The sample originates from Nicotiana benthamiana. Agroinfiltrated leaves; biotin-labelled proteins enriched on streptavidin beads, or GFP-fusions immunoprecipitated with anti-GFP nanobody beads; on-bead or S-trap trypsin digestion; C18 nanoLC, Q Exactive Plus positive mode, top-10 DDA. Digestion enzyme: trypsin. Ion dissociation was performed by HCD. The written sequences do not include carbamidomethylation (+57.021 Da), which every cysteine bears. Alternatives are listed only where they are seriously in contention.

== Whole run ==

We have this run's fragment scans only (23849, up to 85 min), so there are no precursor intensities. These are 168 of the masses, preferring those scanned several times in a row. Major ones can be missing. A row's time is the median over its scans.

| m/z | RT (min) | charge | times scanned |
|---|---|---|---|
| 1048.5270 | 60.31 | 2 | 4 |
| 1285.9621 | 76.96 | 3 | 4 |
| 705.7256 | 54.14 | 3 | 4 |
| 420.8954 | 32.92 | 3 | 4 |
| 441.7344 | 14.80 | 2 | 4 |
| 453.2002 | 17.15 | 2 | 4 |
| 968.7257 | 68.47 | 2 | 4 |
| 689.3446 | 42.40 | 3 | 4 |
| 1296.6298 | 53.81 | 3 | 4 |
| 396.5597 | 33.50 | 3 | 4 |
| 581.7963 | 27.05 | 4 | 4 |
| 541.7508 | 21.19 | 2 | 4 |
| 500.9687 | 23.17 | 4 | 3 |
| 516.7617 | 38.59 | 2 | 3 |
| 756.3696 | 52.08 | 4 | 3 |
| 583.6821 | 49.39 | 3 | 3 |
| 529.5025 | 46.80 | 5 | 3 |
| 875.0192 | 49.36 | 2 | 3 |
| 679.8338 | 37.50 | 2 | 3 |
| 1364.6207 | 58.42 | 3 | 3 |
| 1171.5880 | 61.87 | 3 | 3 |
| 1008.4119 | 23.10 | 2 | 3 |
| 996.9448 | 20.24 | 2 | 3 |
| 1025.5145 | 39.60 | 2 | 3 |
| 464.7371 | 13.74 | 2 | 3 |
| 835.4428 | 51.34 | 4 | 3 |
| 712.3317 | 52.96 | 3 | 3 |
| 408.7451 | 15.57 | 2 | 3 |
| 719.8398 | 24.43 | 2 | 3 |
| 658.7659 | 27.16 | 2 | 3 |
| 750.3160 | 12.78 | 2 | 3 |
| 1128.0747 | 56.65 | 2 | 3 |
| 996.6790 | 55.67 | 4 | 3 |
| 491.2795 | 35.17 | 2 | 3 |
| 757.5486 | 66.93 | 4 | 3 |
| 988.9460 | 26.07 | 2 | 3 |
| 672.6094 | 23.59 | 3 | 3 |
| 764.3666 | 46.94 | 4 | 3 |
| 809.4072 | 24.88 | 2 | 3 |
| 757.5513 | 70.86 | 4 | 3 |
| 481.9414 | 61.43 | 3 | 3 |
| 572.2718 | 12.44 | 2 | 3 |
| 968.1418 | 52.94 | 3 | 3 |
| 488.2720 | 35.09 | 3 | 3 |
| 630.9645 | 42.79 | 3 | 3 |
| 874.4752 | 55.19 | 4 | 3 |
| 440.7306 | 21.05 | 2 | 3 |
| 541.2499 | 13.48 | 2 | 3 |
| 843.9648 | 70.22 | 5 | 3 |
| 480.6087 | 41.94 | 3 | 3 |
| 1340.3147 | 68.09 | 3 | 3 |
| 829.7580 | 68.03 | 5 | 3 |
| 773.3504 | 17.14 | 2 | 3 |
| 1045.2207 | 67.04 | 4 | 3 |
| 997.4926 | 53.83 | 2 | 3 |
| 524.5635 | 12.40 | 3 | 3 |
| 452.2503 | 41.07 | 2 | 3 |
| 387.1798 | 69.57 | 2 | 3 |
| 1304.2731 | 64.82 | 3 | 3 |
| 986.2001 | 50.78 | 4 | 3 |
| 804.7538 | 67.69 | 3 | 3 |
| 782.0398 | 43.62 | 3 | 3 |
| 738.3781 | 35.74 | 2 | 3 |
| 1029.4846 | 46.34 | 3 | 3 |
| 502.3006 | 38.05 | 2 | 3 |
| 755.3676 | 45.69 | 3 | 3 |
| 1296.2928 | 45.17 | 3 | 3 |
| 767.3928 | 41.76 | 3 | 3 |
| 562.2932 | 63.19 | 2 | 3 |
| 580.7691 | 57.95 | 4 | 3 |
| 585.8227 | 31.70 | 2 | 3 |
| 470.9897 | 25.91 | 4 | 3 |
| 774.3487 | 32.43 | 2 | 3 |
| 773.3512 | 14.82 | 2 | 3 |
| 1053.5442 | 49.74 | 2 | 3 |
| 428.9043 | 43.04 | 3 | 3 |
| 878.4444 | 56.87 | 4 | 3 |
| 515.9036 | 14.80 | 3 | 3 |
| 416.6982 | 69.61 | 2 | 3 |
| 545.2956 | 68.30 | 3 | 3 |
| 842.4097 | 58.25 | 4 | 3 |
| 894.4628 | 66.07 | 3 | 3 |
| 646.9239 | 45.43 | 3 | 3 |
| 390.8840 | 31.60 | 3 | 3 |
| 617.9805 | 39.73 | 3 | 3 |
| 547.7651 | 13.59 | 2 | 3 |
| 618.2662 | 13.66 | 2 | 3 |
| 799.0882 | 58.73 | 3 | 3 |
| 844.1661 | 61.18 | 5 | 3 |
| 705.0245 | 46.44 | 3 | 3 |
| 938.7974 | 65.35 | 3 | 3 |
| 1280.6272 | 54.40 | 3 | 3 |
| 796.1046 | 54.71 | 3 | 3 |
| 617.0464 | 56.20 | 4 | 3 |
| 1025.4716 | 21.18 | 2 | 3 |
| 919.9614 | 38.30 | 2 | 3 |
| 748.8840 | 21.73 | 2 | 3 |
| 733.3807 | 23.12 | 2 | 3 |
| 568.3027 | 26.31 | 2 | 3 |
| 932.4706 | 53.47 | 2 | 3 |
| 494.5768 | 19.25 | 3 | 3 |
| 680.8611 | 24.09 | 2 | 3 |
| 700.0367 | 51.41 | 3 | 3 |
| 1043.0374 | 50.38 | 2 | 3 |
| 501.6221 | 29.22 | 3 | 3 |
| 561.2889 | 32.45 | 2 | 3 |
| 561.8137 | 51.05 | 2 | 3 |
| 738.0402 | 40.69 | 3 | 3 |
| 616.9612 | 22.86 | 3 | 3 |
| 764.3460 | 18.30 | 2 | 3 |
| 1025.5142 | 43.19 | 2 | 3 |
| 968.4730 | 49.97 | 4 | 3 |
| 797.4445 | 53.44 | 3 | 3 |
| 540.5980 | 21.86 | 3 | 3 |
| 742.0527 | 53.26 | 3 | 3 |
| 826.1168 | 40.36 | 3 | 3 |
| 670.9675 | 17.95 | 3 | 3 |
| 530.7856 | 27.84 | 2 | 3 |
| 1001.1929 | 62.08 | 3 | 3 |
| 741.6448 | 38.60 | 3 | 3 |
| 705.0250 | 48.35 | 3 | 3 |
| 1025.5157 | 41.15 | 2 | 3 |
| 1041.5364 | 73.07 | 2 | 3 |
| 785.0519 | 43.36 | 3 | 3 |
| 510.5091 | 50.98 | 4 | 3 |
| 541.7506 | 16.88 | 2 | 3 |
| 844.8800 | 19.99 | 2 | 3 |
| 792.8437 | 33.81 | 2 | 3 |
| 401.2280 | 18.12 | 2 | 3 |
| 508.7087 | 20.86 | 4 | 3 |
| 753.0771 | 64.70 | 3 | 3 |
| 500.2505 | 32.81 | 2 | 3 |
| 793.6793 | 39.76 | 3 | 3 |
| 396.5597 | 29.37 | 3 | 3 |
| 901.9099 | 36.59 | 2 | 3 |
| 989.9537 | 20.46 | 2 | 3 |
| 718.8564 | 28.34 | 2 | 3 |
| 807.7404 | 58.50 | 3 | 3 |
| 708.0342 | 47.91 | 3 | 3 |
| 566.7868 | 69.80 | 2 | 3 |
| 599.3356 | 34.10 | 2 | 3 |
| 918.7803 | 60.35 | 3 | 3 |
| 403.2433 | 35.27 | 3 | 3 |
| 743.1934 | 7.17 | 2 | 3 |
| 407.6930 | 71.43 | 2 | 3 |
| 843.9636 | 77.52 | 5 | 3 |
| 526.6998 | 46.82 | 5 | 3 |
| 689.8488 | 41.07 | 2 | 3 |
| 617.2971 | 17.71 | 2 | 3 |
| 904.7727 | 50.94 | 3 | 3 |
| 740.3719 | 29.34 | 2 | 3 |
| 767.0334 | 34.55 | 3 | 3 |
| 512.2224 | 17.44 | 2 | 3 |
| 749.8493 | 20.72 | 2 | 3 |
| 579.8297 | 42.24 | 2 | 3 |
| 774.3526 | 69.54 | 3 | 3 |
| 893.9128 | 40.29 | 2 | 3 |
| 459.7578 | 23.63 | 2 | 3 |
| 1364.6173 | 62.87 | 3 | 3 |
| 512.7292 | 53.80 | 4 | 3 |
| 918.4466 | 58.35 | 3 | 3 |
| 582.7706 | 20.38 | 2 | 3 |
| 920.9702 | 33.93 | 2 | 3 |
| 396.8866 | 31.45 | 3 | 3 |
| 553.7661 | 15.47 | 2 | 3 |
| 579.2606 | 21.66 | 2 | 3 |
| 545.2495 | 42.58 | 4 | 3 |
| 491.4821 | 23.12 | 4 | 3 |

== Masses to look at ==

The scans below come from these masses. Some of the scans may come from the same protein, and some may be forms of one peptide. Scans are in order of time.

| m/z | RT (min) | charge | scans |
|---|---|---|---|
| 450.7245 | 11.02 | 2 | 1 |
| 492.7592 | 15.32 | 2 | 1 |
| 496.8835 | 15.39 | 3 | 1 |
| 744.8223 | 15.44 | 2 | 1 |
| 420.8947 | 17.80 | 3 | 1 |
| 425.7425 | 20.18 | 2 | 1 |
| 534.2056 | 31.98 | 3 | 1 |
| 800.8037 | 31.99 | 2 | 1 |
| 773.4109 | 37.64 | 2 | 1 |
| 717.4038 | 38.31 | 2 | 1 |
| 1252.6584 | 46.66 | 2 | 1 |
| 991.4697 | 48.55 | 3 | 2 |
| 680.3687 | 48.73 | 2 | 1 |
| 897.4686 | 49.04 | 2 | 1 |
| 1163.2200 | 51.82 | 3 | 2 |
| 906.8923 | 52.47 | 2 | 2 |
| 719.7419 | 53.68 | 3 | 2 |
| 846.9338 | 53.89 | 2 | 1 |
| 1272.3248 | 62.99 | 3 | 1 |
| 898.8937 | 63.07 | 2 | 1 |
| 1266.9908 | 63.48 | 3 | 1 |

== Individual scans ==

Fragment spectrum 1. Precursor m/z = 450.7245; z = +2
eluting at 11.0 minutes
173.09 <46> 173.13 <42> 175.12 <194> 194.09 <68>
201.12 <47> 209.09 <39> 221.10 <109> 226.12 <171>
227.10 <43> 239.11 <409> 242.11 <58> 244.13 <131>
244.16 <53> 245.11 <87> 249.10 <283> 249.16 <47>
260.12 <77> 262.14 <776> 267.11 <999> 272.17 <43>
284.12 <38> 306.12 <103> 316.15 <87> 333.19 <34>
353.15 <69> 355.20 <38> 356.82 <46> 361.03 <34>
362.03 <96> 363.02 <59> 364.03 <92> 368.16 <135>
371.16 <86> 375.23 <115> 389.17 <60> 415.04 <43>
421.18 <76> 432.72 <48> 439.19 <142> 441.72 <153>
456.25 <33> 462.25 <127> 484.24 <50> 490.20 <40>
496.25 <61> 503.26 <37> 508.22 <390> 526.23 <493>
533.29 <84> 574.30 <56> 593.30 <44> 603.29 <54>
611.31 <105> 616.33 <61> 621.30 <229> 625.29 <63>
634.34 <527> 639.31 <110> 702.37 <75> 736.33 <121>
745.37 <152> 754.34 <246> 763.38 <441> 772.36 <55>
Identified fragments:
* 262.14 = y2
* 375.23 = y3
* 462.25 = y4
* 533.29 = y5
* 634.34 = y6
* 763.38 = y7
* 267.11 = b2
* 368.16 = b3
* 439.19 = b4
* 526.23 = b5
* 639.31 = b6
* 754.34 = b7
* 244.13 = y2-18
* 245.11 = y2-17
* 616.33 = y6-18
* 745.37 = y7-18
* 249.10 = b2-18
* 421.18 = b4-18
* 508.22 = b5-18
* 621.30 = b6-18
* 736.33 = b7-18
* 239.11 = a2
* 611.31 = a6
* 441.72 = precursor-18^2
* 173.09 = TA internal
* 173.13 = SI-28 internal
* 201.12 = SI internal
* 242.11 = TAS-18 internal
* 260.12 = TAS internal
* 316.15 = SID internal
* 389.17 = ETAS internal
Interpretation: HETASIDK (prob. 0.99)

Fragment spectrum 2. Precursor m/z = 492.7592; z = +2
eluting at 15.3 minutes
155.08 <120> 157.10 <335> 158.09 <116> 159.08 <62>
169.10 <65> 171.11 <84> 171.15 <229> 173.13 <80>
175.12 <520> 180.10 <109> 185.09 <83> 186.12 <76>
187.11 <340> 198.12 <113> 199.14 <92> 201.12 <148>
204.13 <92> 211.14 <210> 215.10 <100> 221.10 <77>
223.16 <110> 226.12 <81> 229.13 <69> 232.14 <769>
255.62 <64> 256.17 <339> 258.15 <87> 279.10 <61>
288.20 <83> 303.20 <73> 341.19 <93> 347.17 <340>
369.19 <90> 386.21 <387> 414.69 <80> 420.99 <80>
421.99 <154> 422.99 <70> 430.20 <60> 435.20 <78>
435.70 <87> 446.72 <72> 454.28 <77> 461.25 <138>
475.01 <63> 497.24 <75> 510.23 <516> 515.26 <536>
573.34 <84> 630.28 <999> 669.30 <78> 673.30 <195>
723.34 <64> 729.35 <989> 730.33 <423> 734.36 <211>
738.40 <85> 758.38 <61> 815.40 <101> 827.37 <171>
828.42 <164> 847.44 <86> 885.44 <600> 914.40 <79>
Identified fragments:
* 175.12 = y1
* 386.21 = y3
* 515.26 = y4
* 630.28 = y5
* 729.35 = y6
* 828.42 = y7
* 885.44 = y8
* 157.10 = b2
* 256.17 = b3
* 158.09 = y1-17
* 369.19 = y3-17
* 497.24 = y4-18
* 171.15 = VV-28 internal
* 187.11 = VD-28 internal
* 199.14 = VV internal
* 215.10 = VD internal
Interpretation: VGVVDEPNR (prob. 0.99)

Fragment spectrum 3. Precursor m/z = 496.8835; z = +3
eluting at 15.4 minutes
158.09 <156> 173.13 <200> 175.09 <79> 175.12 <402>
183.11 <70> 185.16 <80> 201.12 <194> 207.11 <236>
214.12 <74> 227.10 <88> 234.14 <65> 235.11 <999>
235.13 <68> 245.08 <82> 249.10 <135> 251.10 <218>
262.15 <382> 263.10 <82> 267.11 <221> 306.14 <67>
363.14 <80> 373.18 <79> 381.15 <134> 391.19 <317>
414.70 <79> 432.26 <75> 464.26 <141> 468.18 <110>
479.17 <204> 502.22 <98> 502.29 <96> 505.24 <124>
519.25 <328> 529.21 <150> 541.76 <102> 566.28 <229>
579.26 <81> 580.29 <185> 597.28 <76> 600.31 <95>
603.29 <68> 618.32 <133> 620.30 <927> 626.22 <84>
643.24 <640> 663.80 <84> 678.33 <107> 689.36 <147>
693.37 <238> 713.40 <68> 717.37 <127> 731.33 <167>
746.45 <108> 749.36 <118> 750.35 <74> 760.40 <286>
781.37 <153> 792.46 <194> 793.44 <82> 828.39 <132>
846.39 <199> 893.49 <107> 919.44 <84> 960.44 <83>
Identified fragments:
* 175.12 = y1
* 262.15 = y2
* 391.19 = y3
* 519.25 = y4
* 620.30 = y5
* 846.39 = y7
* 960.44 = y8
* 263.10 = b2
* 529.21 = b4
* 643.24 = b5
* 158.09 = y1-17
* 373.18 = y3-18
* 502.22 = y4-17
* 731.33 = y6-18
* 828.39 = y7-18
* 414.70 = y7-18^2
* 626.22 = b5-17
* 235.11 = a2
* 227.10 = PE internal
* 249.10 = EH-18 internal
* 267.11 = EH internal
* 363.14 = EHN-18 internal
* 381.15 = EHN internal
Interpretation: DFEHNPETQESR (prob. 0.99)

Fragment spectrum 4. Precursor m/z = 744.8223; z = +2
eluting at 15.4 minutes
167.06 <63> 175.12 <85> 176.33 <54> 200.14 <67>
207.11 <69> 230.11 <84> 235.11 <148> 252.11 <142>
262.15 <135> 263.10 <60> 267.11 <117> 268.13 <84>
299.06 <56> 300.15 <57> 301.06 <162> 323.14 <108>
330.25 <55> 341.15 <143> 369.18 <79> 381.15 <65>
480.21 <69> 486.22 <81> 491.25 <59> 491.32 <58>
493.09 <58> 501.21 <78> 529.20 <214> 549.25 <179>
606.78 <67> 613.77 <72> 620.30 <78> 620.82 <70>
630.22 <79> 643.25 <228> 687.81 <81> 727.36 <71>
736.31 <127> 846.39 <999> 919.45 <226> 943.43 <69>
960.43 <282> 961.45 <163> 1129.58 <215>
The same neutral mass as scan 3, at another charge and at about the same time. The peaks in common include scan 3's b2, b4, b5, y1, y2, y5, y7 and y8.
Identified fragments:
* 175.12 = y1
* 262.15 = y2
* 620.30 = y5
* 846.39 = y7
* 960.43 = y8
* 549.25 = y9^2
* 613.77 = y10^2
* 263.10 = b2
* 529.20 = b4
* 643.25 = b5
* 235.11 = a2
* 501.21 = a4
* 736.31 = precursor-17^2
* 230.11 = TQ internal
* 252.11 = HN internal
* 267.11 = EH internal
* 323.14 = NPE-18 internal
* 341.15 = NPE internal
* 381.15 = EHN internal
Interpretation: DFEHNPETQESR (prob. 0.99)

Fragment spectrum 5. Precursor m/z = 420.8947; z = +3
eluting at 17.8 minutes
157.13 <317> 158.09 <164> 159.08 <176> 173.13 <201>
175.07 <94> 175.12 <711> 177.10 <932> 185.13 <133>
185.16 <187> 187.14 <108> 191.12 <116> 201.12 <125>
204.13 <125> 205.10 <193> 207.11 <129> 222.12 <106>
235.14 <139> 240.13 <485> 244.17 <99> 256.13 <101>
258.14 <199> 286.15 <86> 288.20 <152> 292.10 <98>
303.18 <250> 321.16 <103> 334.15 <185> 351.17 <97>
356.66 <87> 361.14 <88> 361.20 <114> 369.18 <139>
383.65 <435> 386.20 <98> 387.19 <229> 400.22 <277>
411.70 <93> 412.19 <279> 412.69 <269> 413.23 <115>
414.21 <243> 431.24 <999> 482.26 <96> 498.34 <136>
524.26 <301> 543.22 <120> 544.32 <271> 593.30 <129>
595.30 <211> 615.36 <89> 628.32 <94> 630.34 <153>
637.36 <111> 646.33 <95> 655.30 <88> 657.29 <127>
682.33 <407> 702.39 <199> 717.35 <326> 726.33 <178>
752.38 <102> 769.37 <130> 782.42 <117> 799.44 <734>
Identified fragments:
* 175.12 = y1
* 303.18 = y2
* 431.24 = y3
* 544.32 = y4
* 615.36 = y5
* 702.39 = y6
* 799.44 = y7
* 400.22 = y7^2
* 205.10 = b2
* 717.35 = b7
* 158.09 = y1-17
* 286.15 = y2-17
* 413.23 = y3-18
* 414.21 = y3-17
* 782.42 = y7-17
* 628.32 = b6-18
* 177.10 = a2
* 157.13 = AI-28 internal
* 159.08 = SA internal
* 185.13 = AI internal
* 240.13 = EK-18 internal
* 256.13 = PSA internal
* 258.14 = EK internal
Interpretation: GFEKPSAIQQR (prob. 0.99)

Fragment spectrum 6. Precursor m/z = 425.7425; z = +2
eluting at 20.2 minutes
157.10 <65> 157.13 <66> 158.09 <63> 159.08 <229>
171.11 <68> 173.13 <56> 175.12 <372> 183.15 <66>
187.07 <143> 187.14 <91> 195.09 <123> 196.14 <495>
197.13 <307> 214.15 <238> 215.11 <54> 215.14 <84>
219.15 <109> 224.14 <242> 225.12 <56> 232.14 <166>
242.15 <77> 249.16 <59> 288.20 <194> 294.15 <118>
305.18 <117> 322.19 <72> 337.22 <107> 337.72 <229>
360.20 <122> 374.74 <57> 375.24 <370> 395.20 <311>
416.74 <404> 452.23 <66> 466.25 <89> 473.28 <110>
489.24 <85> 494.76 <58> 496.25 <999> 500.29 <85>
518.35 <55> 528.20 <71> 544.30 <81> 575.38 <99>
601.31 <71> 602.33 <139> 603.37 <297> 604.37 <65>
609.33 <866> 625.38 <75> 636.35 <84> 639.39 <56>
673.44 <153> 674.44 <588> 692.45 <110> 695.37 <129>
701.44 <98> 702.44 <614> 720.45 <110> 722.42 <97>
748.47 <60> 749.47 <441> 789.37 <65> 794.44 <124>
Identified fragments:
* 175.12 = y1
* 232.14 = y2
* 395.20 = y3
* 496.25 = y4
* 609.33 = y5
* 722.42 = y6
* 242.15 = b2
* 158.09 = y1-17
* 215.11 = y2-17
* 224.14 = b2-18
* 225.12 = b2-17
* 337.22 = b3-18
* 214.15 = a2
* 416.74 = precursor-18^2
Interpretation: QLITYGR (prob. 0.65); QLLTYGR (prob. 0.30)
I/L variants: identical fragment masses.

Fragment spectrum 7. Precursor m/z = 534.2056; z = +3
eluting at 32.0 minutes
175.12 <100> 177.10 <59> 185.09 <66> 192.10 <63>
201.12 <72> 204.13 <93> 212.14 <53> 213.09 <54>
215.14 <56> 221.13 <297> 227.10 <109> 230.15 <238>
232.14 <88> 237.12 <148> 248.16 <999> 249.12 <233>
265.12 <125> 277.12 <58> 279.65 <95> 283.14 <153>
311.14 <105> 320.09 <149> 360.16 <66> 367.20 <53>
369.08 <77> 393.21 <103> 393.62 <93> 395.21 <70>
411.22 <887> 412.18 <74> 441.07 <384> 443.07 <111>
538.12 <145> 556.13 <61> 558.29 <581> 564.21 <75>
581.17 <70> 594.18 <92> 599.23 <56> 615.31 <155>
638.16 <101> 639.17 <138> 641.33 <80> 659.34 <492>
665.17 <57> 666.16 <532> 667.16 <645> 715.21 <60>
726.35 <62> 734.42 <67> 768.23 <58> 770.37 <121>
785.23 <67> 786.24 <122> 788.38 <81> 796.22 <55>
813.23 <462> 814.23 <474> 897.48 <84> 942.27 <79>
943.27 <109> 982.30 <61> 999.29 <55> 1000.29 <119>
Identified fragments:
* 248.16 = y2
* 411.22 = y3
* 558.29 = y4
* 279.65 = y4^2
* 659.34 = y5
* 788.38 = y6
* 666.16 = b6
* 813.23 = b7
* 942.27 = b8
* 230.15 = y2-18
* 393.21 = y3-18
* 641.33 = y5-18
* 770.37 = y6-18
* 638.16 = a6
* 785.23 = a7
* 221.13 = TF-28 internal
* 227.10 = PE internal
* 237.12 = YT-28 internal
* 249.12 = TF internal
* 265.12 = YT internal
* 277.12 = EF internal
* 283.14 = FY-28 internal
* 311.14 = FY internal
* 412.18 = TFY internal
* 814.23 = b7 13C
Interpretation: AAEDPEFETFYTK with an iron(III) ion in place of three protons (+52.911 Da); the site is not settled (prob. 0.90)

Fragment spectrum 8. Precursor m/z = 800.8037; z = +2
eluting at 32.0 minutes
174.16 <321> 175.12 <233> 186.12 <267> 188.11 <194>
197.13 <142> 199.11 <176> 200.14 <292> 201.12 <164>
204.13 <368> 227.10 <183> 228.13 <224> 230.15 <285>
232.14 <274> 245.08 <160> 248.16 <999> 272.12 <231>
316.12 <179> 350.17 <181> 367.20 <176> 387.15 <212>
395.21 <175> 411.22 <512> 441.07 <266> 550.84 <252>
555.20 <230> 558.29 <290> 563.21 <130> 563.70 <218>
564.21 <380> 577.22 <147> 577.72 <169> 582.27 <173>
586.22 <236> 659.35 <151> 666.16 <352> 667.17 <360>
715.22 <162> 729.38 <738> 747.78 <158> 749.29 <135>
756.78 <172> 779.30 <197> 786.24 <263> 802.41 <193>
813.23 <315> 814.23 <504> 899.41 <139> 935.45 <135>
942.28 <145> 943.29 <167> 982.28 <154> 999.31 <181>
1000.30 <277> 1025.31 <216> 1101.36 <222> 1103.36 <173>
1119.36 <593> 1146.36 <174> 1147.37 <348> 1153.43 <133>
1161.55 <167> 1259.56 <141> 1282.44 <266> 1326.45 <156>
Same neutral mass as scan 7, at another charge and at about the same time. The peaks in common include that scan's b6, b7, b8, y2, y3, y4 and y5.
Identified fragments:
* 248.16 = y2
* 411.22 = y3
* 558.29 = y4
* 659.35 = y5
* 935.45 = y7
* 1161.55 = y9
* 272.12 = b3
* 666.16 = b6
* 813.23 = b7
* 942.28 = b8
* 230.15 = y2-18
* 756.78 = y12-17^2
* 1025.31 = b9-18
* 943.29 = b8 13C
Interpretation: AAEDPEFETFYTK + an iron(III) ion in place of three protons (+52.911 Da) (site open) (prob. 0.90)

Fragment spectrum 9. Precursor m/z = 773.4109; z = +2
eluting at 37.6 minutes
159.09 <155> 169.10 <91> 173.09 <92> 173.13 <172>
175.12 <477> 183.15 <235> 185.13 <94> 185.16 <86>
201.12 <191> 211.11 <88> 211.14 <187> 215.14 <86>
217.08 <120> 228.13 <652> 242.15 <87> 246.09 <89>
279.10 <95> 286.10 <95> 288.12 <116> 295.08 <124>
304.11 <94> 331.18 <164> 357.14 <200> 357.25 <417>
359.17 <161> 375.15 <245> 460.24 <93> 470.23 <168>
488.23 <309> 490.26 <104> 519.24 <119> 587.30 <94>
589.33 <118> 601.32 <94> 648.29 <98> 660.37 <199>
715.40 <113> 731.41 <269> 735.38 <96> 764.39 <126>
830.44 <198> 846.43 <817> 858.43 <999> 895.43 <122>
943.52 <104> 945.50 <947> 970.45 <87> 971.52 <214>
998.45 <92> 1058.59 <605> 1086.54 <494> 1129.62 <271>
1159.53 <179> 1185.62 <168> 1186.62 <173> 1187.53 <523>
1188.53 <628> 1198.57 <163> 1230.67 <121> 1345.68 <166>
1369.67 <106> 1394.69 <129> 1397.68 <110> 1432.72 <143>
Identified fragments:
* 175.12 = y1
* 490.26 = y4
* 589.33 = y5
* 660.37 = y6
* 731.41 = y7
* 846.43 = y8
* 945.50 = y9
* 1058.59 = y10
* 1129.62 = y11
* 1230.67 = y12
* 1345.68 = y13
* 1432.72 = y14
* 201.12 = b2
* 488.23 = b5
* 601.32 = b6
* 359.17 = y3-18
* 470.23 = b5-18
* 173.13 = a2
* 460.24 = a5
* 764.39 = precursor-18^2
* 242.15 = AAV internal
* 286.10 = SDT-18 internal
* 288.12 = DTA internal
* 304.11 = SDT internal
* 375.15 = SDTA internal
Interpretation: ISDTALVDAAVLSDR (prob. 0.99)

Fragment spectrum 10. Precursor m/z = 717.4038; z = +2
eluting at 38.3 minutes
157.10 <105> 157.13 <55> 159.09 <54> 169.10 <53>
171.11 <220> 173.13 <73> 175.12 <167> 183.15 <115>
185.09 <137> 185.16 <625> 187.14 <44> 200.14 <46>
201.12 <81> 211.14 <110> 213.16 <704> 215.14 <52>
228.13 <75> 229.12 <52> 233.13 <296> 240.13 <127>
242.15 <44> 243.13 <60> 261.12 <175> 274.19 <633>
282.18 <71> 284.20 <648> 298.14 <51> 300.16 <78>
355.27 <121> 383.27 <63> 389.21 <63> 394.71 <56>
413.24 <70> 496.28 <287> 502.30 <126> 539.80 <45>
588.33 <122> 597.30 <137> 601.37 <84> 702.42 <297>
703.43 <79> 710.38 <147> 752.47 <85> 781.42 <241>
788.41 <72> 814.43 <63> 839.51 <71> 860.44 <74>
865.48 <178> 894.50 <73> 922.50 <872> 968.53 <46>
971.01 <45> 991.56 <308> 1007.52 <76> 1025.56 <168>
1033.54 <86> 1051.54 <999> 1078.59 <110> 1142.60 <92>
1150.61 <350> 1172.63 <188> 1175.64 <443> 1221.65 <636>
Identified fragments:
* 175.12 = y1
* 274.19 = y2
* 389.21 = y3
* 502.30 = y4
* 601.37 = y5
* 702.42 = y6
* 865.48 = y7
* 922.50 = y8
* 1051.54 = y9
* 1150.61 = y10
* 1221.65 = y11
* 213.16 = b2
* 284.20 = b3
* 383.27 = b4
* 1033.54 = y9-18
* 1142.60 = b11-18
* 185.16 = a2
* 355.27 = a4
* 171.11 = VA internal
* 173.13 = TV-28 internal
* 201.12 = TV internal
* 229.12 = VE internal
* 300.16 = AVE internal
Interpretation: LVAVEGYTVLDVR (prob. 0.99)

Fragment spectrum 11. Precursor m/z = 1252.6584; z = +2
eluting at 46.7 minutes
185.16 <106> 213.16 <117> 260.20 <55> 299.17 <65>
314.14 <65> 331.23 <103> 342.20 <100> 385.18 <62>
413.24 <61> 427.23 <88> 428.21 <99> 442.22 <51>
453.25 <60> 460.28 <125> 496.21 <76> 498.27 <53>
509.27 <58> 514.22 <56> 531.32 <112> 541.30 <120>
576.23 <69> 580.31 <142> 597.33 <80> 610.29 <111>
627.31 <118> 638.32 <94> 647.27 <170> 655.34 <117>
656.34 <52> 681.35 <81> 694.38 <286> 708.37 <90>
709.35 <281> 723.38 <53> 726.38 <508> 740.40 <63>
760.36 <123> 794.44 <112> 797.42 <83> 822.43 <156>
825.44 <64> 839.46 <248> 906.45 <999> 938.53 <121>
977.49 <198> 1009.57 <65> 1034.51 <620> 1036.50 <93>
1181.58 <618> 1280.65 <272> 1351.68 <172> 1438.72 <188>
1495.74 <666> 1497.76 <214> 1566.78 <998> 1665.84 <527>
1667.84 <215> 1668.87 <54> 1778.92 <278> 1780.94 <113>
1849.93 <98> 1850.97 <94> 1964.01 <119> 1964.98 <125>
Identified fragments:
* 260.20 = y2
* 331.23 = y3
* 460.28 = y4
* 531.32 = y5
* 694.38 = y6
* 906.45 = y8
* 977.49 = y9
* 1034.51 = y10
* 1181.58 = y11
* 1280.65 = y12
* 1351.68 = y13
* 1438.72 = y14
* 1495.74 = y15
* 1566.78 = y16
* 1665.84 = y17
* 1778.92 = y18
* 1964.01 = y20
* 213.16 = b2
* 342.20 = b3
* 413.24 = b4
* 541.30 = b6
* 655.34 = b7
* 726.38 = b8
* 839.46 = b9
* 938.53 = b10
* 1009.57 = b11
* 638.32 = b7-17
* 708.37 = b8-18
* 709.35 = b8-17
* 822.43 = b9-17
* 185.16 = a2
* 299.17 = NAL internal
* 314.14 = AGAN internal
* 576.23 = PDYAE internal
* 647.27 = PDYAEA internal
Interpretation: VIEAGANALVAGSAVFGAPDYAEAIK (prob. 0.99)

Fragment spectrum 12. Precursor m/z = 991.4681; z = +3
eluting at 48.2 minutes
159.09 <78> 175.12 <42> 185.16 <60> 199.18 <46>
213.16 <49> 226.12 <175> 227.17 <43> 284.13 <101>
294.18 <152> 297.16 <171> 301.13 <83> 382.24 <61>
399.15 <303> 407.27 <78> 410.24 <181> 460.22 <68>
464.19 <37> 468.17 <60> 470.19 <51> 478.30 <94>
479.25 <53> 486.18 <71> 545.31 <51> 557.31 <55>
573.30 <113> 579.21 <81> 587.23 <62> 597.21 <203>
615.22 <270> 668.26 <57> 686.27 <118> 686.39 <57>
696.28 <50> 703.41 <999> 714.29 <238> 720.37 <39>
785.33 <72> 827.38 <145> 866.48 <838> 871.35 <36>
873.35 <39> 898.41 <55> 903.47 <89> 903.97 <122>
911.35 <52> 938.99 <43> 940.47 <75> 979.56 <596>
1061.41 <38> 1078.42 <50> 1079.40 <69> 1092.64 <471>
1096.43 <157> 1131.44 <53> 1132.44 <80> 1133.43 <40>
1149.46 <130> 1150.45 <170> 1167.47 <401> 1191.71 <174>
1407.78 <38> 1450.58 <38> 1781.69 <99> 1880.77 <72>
Identified fragments:
* 294.18 = y2
* 407.27 = y3
* 478.30 = y4
* 703.41 = y6
* 866.48 = y7
* 979.56 = y8
* 1092.64 = y9
* 1191.71 = y10
* 1407.78 = y12
* 903.47 = y16^2
* 938.99 = y17^2
* 301.13 = b2
* 464.19 = b3
* 579.21 = b4
* 911.35 = b8
* 1096.43 = b10
* 1167.47 = b11
* 1450.58 = b14
* 1781.69 = b17
* 1880.77 = b18
* 686.39 = y6-17
* 1078.42 = b10-18
* 1079.40 = b10-17
* 1149.46 = b11-18
* 1150.45 = b11-17
* 185.16 = VI-28 internal
* 199.18 = IL-28 internal
* 213.16 = VI internal
* 226.12 = PQ internal
* 227.17 = IL internal
* 297.16 = QAP internal
* 399.15 = PGED internal
* 410.24 = PQAI internal
* 460.22 = YPQA internal
* 486.18 = PGEDS internal
* 557.31 = PQAIF internal
* 615.22 = PGEDSE internal
* 159.09 = imm W
* 903.97 = y16^2 13C
Interpretation: WNYDGSSTGQAPGEDSEVILYPQAIFK (prob. 0.99)

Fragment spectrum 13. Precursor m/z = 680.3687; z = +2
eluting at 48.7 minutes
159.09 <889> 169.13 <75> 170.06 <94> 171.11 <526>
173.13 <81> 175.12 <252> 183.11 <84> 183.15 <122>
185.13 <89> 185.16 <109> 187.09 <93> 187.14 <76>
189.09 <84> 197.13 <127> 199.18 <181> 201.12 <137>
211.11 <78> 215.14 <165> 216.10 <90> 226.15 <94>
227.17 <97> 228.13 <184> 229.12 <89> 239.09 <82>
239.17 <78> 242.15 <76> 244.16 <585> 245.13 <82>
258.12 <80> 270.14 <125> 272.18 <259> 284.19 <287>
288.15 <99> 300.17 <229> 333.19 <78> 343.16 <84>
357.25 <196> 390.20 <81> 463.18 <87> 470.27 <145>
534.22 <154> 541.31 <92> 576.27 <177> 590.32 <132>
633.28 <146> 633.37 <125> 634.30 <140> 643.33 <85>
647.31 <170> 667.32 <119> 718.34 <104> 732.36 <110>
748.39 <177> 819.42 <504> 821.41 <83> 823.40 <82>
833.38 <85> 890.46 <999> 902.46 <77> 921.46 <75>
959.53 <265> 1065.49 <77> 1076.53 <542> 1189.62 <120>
Identified fragments:
* 244.16 = y2
* 357.25 = y3
* 748.39 = y6
* 819.42 = y7
* 890.46 = y8
* 1076.53 = y9
* 1189.62 = y10
* 171.11 = b2
* 284.19 = b3
* 470.27 = b4
* 541.31 = b5
* 226.15 = y2-18
* 199.18 = IL-28 internal
* 227.17 = IL internal
* 258.12 = WA internal
* 272.18 = LW-28 internal
* 300.17 = LW internal
* 390.20 = FEL internal
* 159.09 = imm W
Interpretation: GILWAADFELPK (prob. 0.99)

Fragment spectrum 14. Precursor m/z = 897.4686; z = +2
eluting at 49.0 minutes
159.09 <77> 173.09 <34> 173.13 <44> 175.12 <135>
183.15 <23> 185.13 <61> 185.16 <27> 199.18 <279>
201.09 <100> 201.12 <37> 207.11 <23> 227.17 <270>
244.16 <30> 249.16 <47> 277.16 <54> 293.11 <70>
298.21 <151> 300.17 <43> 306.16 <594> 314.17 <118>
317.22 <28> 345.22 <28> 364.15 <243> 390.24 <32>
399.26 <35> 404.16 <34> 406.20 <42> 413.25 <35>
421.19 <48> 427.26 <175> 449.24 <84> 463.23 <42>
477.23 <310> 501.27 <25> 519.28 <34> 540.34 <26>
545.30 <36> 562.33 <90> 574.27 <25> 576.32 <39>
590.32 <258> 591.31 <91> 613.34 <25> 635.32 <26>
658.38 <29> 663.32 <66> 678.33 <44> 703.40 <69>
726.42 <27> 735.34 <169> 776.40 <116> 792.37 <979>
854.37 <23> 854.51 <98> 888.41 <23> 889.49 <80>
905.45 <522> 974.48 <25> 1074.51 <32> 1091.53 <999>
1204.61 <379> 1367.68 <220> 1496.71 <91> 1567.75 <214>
Identified fragments:
* 175.12 = y1
* 306.16 = y2
* 421.19 = y3
* 678.33 = y6
* 735.34 = y7
* 792.37 = y8
* 905.45 = y9
* 1091.53 = y10
* 1204.61 = y11
* 1367.68 = y12
* 1496.71 = y13
* 1567.75 = y14
* 227.17 = b2
* 298.21 = b3
* 427.26 = b4
* 590.32 = b5
* 703.40 = b6
* 889.49 = b7
* 404.16 = y3-17
* 574.27 = y5-17
* 1074.51 = y10-17
* 199.18 = a2
* 399.26 = a4
* 173.09 = AE-28 internal
* 185.13 = IA internal
* 201.09 = AE internal
* 249.16 = YI-28 internal
* 277.16 = YI internal
* 293.11 = EY internal
* 300.17 = IW internal
* 314.17 = IAE internal
* 364.15 = AEY internal
* 406.20 = EYI internal
* 413.25 = IWI internal
* 463.23 = YIW internal
* 477.23 = IAEY internal
* 576.32 = YIWI internal
* 159.09 = imm W
Interpretation: IIAEYIWIGGSGIDMR (prob. 0.99)

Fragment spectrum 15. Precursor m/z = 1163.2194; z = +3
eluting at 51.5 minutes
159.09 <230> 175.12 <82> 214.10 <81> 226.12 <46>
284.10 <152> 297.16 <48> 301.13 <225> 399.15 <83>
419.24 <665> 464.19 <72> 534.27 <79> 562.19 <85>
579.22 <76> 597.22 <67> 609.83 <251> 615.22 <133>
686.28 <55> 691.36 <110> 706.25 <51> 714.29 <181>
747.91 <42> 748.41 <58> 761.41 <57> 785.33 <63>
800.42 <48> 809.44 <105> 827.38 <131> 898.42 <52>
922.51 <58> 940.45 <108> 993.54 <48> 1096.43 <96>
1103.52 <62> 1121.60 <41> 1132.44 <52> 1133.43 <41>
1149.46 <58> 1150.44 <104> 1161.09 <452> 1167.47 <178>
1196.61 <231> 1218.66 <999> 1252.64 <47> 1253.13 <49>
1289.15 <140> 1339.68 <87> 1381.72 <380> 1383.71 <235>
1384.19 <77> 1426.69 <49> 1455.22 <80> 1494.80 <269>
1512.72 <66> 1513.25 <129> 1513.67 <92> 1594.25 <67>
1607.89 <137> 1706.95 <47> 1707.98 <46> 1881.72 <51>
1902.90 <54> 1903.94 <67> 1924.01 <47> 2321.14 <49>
Against scan 12, the neutral mass is about 515.25 Da heavier. Recurring here: scan 12's b2, b3, b4, b10 and b11. Moved by the same mass: scan 12's y2 to 809.44 (y6 here), y3 to 922.51 (y7 here), y4 to 993.54 (y8 here), y6 to 1218.66 (y10 here), y7 to 1381.72 (y11 here).
Identified fragments:
* 175.12 = y1
* 419.24 = y3
* 534.27 = y4
* 809.44 = y6
* 922.51 = y7
* 993.54 = y8
* 1121.60 = y9
* 1218.66 = y10
* 609.83 = y10^2
* 1381.72 = y11
* 691.36 = y11^2
* 1494.80 = y12
* 747.91 = y12^2
* 1607.89 = y13
* 1706.95 = y14
* 2321.14 = y20
* 1161.09 = y20^2
* 1196.61 = y21^2
* 1289.15 = y23^2
* 1339.68 = y24^2
* 1426.69 = y26^2
* 1455.22 = y27^2
* 1512.72 = y28^2
* 1594.25 = y29^2
* 301.13 = b2
* 464.19 = b3
* 579.22 = b4
* 1096.43 = b10
* 1167.47 = b11
* 284.10 = b2-17
* 562.19 = b4-17
* 706.25 = b6-17
* 1149.46 = b11-18
* 1150.44 = b11-17
* 226.12 = PQ internal
* 297.16 = QAP internal
* 399.15 = PGED internal
* 615.22 = PGEDSE internal
* 159.09 = imm W
* 748.41 = y12^2 13C
Interpretation: WNYDGSSTGQAPGEDSEVILYPQAIFKDPFR (prob. 0.99)

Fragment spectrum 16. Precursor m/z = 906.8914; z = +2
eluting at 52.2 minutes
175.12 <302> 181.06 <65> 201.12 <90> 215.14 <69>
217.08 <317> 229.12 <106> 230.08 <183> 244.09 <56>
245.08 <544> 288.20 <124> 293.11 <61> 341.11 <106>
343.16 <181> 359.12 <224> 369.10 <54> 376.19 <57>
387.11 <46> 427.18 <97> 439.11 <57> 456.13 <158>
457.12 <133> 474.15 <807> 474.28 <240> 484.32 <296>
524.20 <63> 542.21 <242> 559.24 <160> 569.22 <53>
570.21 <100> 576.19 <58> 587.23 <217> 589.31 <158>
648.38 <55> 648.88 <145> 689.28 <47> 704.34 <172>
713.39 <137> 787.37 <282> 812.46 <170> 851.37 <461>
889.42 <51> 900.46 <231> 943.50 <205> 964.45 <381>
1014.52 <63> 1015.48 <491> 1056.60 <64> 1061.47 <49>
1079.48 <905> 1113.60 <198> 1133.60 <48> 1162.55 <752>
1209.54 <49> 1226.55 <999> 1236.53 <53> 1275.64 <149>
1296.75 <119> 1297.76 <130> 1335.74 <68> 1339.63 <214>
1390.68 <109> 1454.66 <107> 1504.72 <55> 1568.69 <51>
Identified fragments:
* 175.12 = y1
* 288.20 = y2
* 474.28 = y3
* 589.31 = y4
* 704.34 = y5
* 851.37 = y6
* 964.45 = y7
* 1079.48 = y8
* 1226.55 = y9
* 1339.63 = y10
* 1454.66 = y11
* 1568.69 = y12
* 245.08 = b2
* 359.12 = b3
* 474.15 = b4
* 587.23 = b5
* 787.37 = y6-64
* 900.46 = y7-64
* 1015.48 = y8-64
* 1061.47 = y8-18
* 1162.55 = y9-64
* 1275.64 = y10-64
* 341.11 = b3-18
* 456.13 = b4-18
* 457.12 = b4-17
* 569.22 = b5-18
* 570.21 = b5-17
* 217.08 = a2
* 559.24 = a5
* 201.12 = DL-28 internal
* 229.12 = DL internal
* 230.08 = ND internal
* 244.09 = EN internal
* 343.16 = NDL internal
* 376.19 = DLF internal
Interpretation: DENDLFDIM(+15.99)DDWLR (prob. 0.99)

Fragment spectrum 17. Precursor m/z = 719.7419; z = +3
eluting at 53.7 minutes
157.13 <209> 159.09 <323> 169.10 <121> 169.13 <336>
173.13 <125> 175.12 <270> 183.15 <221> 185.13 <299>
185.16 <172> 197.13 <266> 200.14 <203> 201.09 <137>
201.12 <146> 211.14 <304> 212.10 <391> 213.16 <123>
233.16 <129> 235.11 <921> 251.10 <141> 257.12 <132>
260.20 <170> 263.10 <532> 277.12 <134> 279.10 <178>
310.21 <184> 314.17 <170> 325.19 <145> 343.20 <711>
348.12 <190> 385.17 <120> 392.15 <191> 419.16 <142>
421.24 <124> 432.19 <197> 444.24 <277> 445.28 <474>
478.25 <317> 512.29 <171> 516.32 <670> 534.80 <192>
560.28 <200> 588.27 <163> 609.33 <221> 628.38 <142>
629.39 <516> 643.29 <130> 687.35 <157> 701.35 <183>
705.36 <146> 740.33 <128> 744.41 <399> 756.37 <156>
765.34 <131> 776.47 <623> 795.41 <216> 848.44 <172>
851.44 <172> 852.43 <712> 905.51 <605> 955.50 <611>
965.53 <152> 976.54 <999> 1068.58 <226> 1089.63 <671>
Identified fragments:
* 260.20 = y2
* 445.28 = y4
* 516.32 = y5
* 629.39 = y6
* 776.47 = y7
* 905.51 = y8
* 976.54 = y9
* 1089.63 = y10
* 185.13 = b2
* 744.41 = b7
* 421.24 = b8^2
* 955.50 = b9
* 478.25 = b9^2
* 1068.58 = b10
* 534.80 = b10^2
* 197.13 = b4-17^2
* 157.13 = a2
* 200.14 = AK internal
* 201.09 = AE internal
* 212.10 = NP internal
* 257.12 = AGQ internal
* 277.12 = EF internal
* 314.17 = LAE internal
* 325.19 = PNI internal
* 432.19 = PYGN internal
* 643.29 = PYGNPN internal
Interpretation: IAKPYGNPNILAEFIAGQLK (prob. 0.99)

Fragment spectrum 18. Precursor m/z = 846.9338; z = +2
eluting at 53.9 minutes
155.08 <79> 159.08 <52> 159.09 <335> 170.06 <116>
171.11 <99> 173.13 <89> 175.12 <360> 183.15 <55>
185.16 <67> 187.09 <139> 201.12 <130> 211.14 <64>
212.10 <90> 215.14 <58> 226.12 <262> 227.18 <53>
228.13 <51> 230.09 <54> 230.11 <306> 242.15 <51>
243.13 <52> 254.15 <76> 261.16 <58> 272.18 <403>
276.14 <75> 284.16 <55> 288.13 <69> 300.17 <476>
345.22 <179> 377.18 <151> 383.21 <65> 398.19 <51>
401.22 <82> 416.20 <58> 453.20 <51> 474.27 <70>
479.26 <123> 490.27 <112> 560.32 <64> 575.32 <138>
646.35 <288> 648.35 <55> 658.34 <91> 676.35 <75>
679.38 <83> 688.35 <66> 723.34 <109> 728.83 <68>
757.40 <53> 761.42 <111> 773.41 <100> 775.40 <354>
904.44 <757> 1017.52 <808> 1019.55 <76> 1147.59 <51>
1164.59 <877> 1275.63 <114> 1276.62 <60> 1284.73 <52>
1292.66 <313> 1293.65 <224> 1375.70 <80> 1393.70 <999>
Identified fragments:
* 175.12 = y1
* 345.22 = y3
* 474.27 = y4
* 575.32 = y5
* 646.35 = y6
* 775.40 = y7
* 904.44 = y8
* 1017.52 = y9
* 1164.59 = y10
* 1292.66 = y11
* 1393.70 = y12
* 300.17 = b2
* 401.22 = b3
* 676.35 = b5
* 1275.63 = y11-17
* 1375.70 = y12-18
* 688.35 = y12-18^2
* 383.21 = b3-18
* 658.34 = b5-18
* 272.18 = a2
* 648.35 = a5
* 171.11 = GL internal
* 212.10 = TQ-18 internal
* 215.14 = LE-28 internal
* 230.11 = TQ internal
* 243.13 = LE internal
* 261.16 = FL internal
* 276.14 = QF internal
* 288.13 = WT internal
* 377.18 = TQF internal
* 398.19 = WTQ-18 internal
* 416.20 = WTQ internal
* 490.27 = TQFL internal
* 159.09 = imm W
Interpretation: IWTQFLEEATEGLR (prob. 0.99)

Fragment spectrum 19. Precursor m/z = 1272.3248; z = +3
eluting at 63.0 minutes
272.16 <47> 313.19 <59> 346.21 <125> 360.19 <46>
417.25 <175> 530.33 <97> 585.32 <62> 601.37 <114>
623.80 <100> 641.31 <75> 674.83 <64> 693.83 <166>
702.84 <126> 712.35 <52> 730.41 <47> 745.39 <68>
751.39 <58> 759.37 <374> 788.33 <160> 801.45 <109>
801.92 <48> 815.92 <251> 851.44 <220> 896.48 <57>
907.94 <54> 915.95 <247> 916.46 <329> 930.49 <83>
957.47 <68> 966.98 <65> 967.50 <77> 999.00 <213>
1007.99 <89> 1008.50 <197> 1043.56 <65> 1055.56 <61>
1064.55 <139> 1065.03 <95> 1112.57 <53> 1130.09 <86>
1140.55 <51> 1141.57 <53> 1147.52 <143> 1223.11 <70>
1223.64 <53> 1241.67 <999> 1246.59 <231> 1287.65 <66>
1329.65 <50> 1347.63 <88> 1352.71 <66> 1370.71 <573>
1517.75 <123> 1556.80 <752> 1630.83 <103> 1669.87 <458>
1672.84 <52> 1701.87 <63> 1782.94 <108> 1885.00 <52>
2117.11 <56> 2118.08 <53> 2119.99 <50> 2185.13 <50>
Identified fragments:
* 346.21 = y3
* 417.25 = y4
* 530.33 = y5
* 601.37 = y6
* 730.41 = y7
* 801.45 = y8
* 930.49 = y9
* 1043.56 = y10
* 1241.67 = y12
* 1370.71 = y13
* 1556.80 = y14
* 1669.87 = y15
* 1782.94 = y16
* 2185.13 = y20
* 788.33 = b7
* 1147.52 = b10
* 1246.59 = b11
* 623.80 = b11^2
* 1347.63 = b12
* 702.84 = b13^2
* 1517.75 = b14
* 759.37 = b14^2
* 1630.83 = b15
* 815.92 = b15^2
* 1701.87 = b16
* 851.44 = b16^2
* 915.95 = b17^2
* 1130.09 = b21^2
* 1223.11 = b22^2
* 1287.65 = b23^2
* 1352.71 = y13-18
* 693.83 = b13-18^2
* 957.47 = b18-18^2
* 1007.99 = b19-18^2
* 1008.50 = b19-17^2
* 1064.55 = b20-18^2
* 1065.03 = b20-17^2
* 272.16 = TGL internal
* 360.19 = PYV internal
* 641.31 = PTLEAE internal
* 916.46 = b17^2 13C
Interpretation: RPASNM(+15.99)DPYVVTGLLAETTILWEPTLEAEALAAQK (prob. 0.98)

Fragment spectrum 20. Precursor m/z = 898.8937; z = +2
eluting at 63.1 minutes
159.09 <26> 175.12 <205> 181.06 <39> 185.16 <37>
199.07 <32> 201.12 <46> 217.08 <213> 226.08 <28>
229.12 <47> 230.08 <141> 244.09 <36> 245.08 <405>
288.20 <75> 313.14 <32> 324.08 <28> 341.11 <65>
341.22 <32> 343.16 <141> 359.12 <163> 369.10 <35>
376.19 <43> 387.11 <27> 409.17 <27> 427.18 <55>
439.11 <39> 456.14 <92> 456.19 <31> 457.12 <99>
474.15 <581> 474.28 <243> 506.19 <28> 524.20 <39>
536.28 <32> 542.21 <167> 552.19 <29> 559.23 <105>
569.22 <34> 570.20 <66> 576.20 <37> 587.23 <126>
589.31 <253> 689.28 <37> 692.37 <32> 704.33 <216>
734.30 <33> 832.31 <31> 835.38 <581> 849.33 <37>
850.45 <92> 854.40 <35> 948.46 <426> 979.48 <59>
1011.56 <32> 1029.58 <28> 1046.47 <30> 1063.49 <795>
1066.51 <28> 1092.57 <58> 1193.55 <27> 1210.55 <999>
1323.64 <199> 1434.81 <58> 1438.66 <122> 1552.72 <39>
Against scan 16, the neutral mass is about 16.00 Da lighter. Recurring here: that scan's b3, b4, b5, y1, y2, y3, y4 and y5. Moved by the same mass: that scan's y6 to 835.38, y7 to 948.46, y8 to 1063.49, y9 to 1210.55, y10 to 1323.64.
Identified fragments:
* 175.12 = y1
* 288.20 = y2
* 474.28 = y3
* 589.31 = y4
* 704.33 = y5
* 835.38 = y6
* 948.46 = y7
* 1063.49 = y8
* 1210.55 = y9
* 1323.64 = y10
* 1438.66 = y11
* 245.08 = b2
* 359.12 = b3
* 474.15 = b4
* 587.23 = b5
* 734.30 = b6
* 849.33 = b7
* 341.11 = b3-18
* 456.14 = b4-18
* 457.12 = b4-17
* 569.22 = b5-18
* 570.20 = b5-17
* 217.08 = a2
* 559.23 = a5
* 201.12 = DL-28 internal
* 226.08 = EN-18 internal
* 229.12 = DL internal
* 230.08 = ND internal
* 244.09 = EN internal
* 343.16 = NDL internal
* 376.19 = DLF internal
* 159.09 = imm W
Interpretation: DENDLFDIMDDWLR (prob. 0.99)

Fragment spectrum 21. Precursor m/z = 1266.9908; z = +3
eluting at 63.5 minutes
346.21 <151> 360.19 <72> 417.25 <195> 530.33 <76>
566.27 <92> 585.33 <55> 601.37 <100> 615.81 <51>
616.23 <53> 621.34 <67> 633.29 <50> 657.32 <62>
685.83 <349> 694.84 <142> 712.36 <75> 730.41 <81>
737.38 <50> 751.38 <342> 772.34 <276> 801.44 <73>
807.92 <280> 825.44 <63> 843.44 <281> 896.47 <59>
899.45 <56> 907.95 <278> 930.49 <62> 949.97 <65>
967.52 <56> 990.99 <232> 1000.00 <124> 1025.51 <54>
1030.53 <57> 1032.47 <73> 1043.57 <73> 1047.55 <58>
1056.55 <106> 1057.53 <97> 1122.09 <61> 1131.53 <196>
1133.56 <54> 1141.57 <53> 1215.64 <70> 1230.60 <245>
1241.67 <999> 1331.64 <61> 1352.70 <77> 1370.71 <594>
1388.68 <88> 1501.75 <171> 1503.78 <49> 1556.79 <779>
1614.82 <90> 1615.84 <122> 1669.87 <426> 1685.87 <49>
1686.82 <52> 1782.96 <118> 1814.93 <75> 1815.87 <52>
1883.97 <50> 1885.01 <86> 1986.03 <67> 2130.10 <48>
Relative to scan 19, this peptide measures about 16.00 Da lighter. Recurring here: that scan's y8, y9, y10, y12, y13, y14, y15 and y16. Moved by the same mass, divided by the ion's charge: that scan's b7 to 772.34, b10 to 1131.53, b11 to 1230.60, b11^2 to 615.81, b12 to 1331.64.
Identified fragments:
* 346.21 = y3
* 417.25 = y4
* 530.33 = y5
* 601.37 = y6
* 730.41 = y7
* 801.44 = y8
* 930.49 = y9
* 1043.57 = y10
* 1241.67 = y12
* 621.34 = y12^2
* 1370.71 = y13
* 1556.79 = y14
* 1669.87 = y15
* 1782.96 = y16
* 657.32 = b6
* 772.34 = b7
* 1032.47 = b9
* 1131.53 = b10
* 566.27 = b10^2
* 1230.60 = b11
* 615.81 = b11^2
* 1331.64 = b12
* 1388.68 = b13
* 694.84 = b13^2
* 1501.75 = b14
* 751.38 = b14^2
* 1614.82 = b15
* 807.92 = b15^2
* 1685.87 = b16
* 843.44 = b16^2
* 1814.93 = b17
* 907.95 = b17^2
* 2130.10 = b20
* 1122.09 = b21^2
* 1352.70 = y13-18
* 685.83 = b13-18^2
* 899.45 = b17-17^2
* 949.97 = b18-17^2
* 1000.00 = b19-18^2
* 1056.55 = b20-18^2
* 360.19 = PYV internal
Interpretation: RPASNMDPYVVTGLLAETTILWEPTLEAEALAAQK (prob. 0.99)

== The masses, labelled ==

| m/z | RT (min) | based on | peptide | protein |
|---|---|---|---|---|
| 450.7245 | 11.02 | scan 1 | HETASIDK | Glutamine synthetase (A0A1S3XKM0) |
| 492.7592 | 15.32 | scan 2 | VGVVDEPNR | GRX1 (J7EYL4) |
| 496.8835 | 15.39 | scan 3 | DFEHNPETQESR | V-type proton ATPase subunit C (A0A1U7XB84) |
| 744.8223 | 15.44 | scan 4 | DFEHNPETQESR | V-type proton ATPase subunit C (A0A1U7XB84) |
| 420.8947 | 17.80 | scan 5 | GFEKPSAIQQR | Eukaryotic initiation factor 4A-11 (Q40465) |
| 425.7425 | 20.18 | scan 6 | QLITYGR (I or L uncertain) | mitochondrial processing peptidase (A0A1U7WB01) |
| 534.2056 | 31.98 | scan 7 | AAEDPEFETFYTK and an iron(III) ion in place of three protons (+52.911 Da), position not fixed by the fragments | psbD |
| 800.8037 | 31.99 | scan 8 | AAEDPEFETFYTK with an iron(III) ion in place of three protons (+52.911 Da); the site is not settled | psbD |
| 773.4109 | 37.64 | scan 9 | ISDTALVDAAVLSDR | Chaperone protein ClpB3, chloroplastic (A0A1U7X6J4) |
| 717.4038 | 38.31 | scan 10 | LVAVEGYTVLDVR | Rhodanese-like domain-containing protein 9, chloroplastic (A0A1U7YE92) |
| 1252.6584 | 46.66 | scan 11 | VIEAGANALVAGSAVFGAPDYAEAIK | ribulose-phosphate 3-epimerase (A0A1U7Y5L6) |
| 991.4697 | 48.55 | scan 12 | WNYDGSSTGQAPGEDSEVILYPQAIFK | Glutamine synthetase (A0A1S3XKM0) |
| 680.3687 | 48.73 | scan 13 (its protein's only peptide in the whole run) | GILWAADFELPK | Uncharacterized oxidoreductase At4g09670 (A0A1U7Y4P9) (rests on one peptide) |
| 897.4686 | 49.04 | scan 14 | IIAEYIWIGGSGIDMR | Glutamine synthetase (A0A1S3XKM0) |
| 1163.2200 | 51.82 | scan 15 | WNYDGSSTGQAPGEDSEVILYPQAIFKDPFR | Glutamine synthetase (A0A1S3XKM0) |
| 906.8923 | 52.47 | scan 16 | DENDLFDIM(+15.99)DDWLR | psbD |
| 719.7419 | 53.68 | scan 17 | IAKPYGNPNILAEFIAGQLK | rps3 |
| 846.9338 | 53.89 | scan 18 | IWTQFLEEATEGLR | Aminopeptidase (A0A1U7YUA0) |
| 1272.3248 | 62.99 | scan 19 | RPASNM(+15.99)DPYVVTGLLAETTILWEPTLEAEALAAQK | Glutamine synthetase (A0A1S3XKM0) |
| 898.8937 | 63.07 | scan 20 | DENDLFDIMDDWLR | psbD |
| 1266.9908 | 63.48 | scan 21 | RPASNMDPYVVTGLLAETTILWEPTLEAEALAAQK | Glutamine synthetase (A0A1S3XKM0) |

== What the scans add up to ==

- Scans 1, 12, 14, 15, 19 and 21: 5 peptides of Glutamine synthetase (LOC107766022, A0A1S3XKM0, Nicotiana tabacum). These scans cover residues 79-94, 113-143, 356-363 and 393-427 of its 432 residues.
- Scans 7, 8, 16 and 20: 2 peptides of Photosystem II D2 protein (psbD, Q3C1I4, Nicotiana sylvestris). These scans cover residues 11-24 and 306-318 of its 353 residues.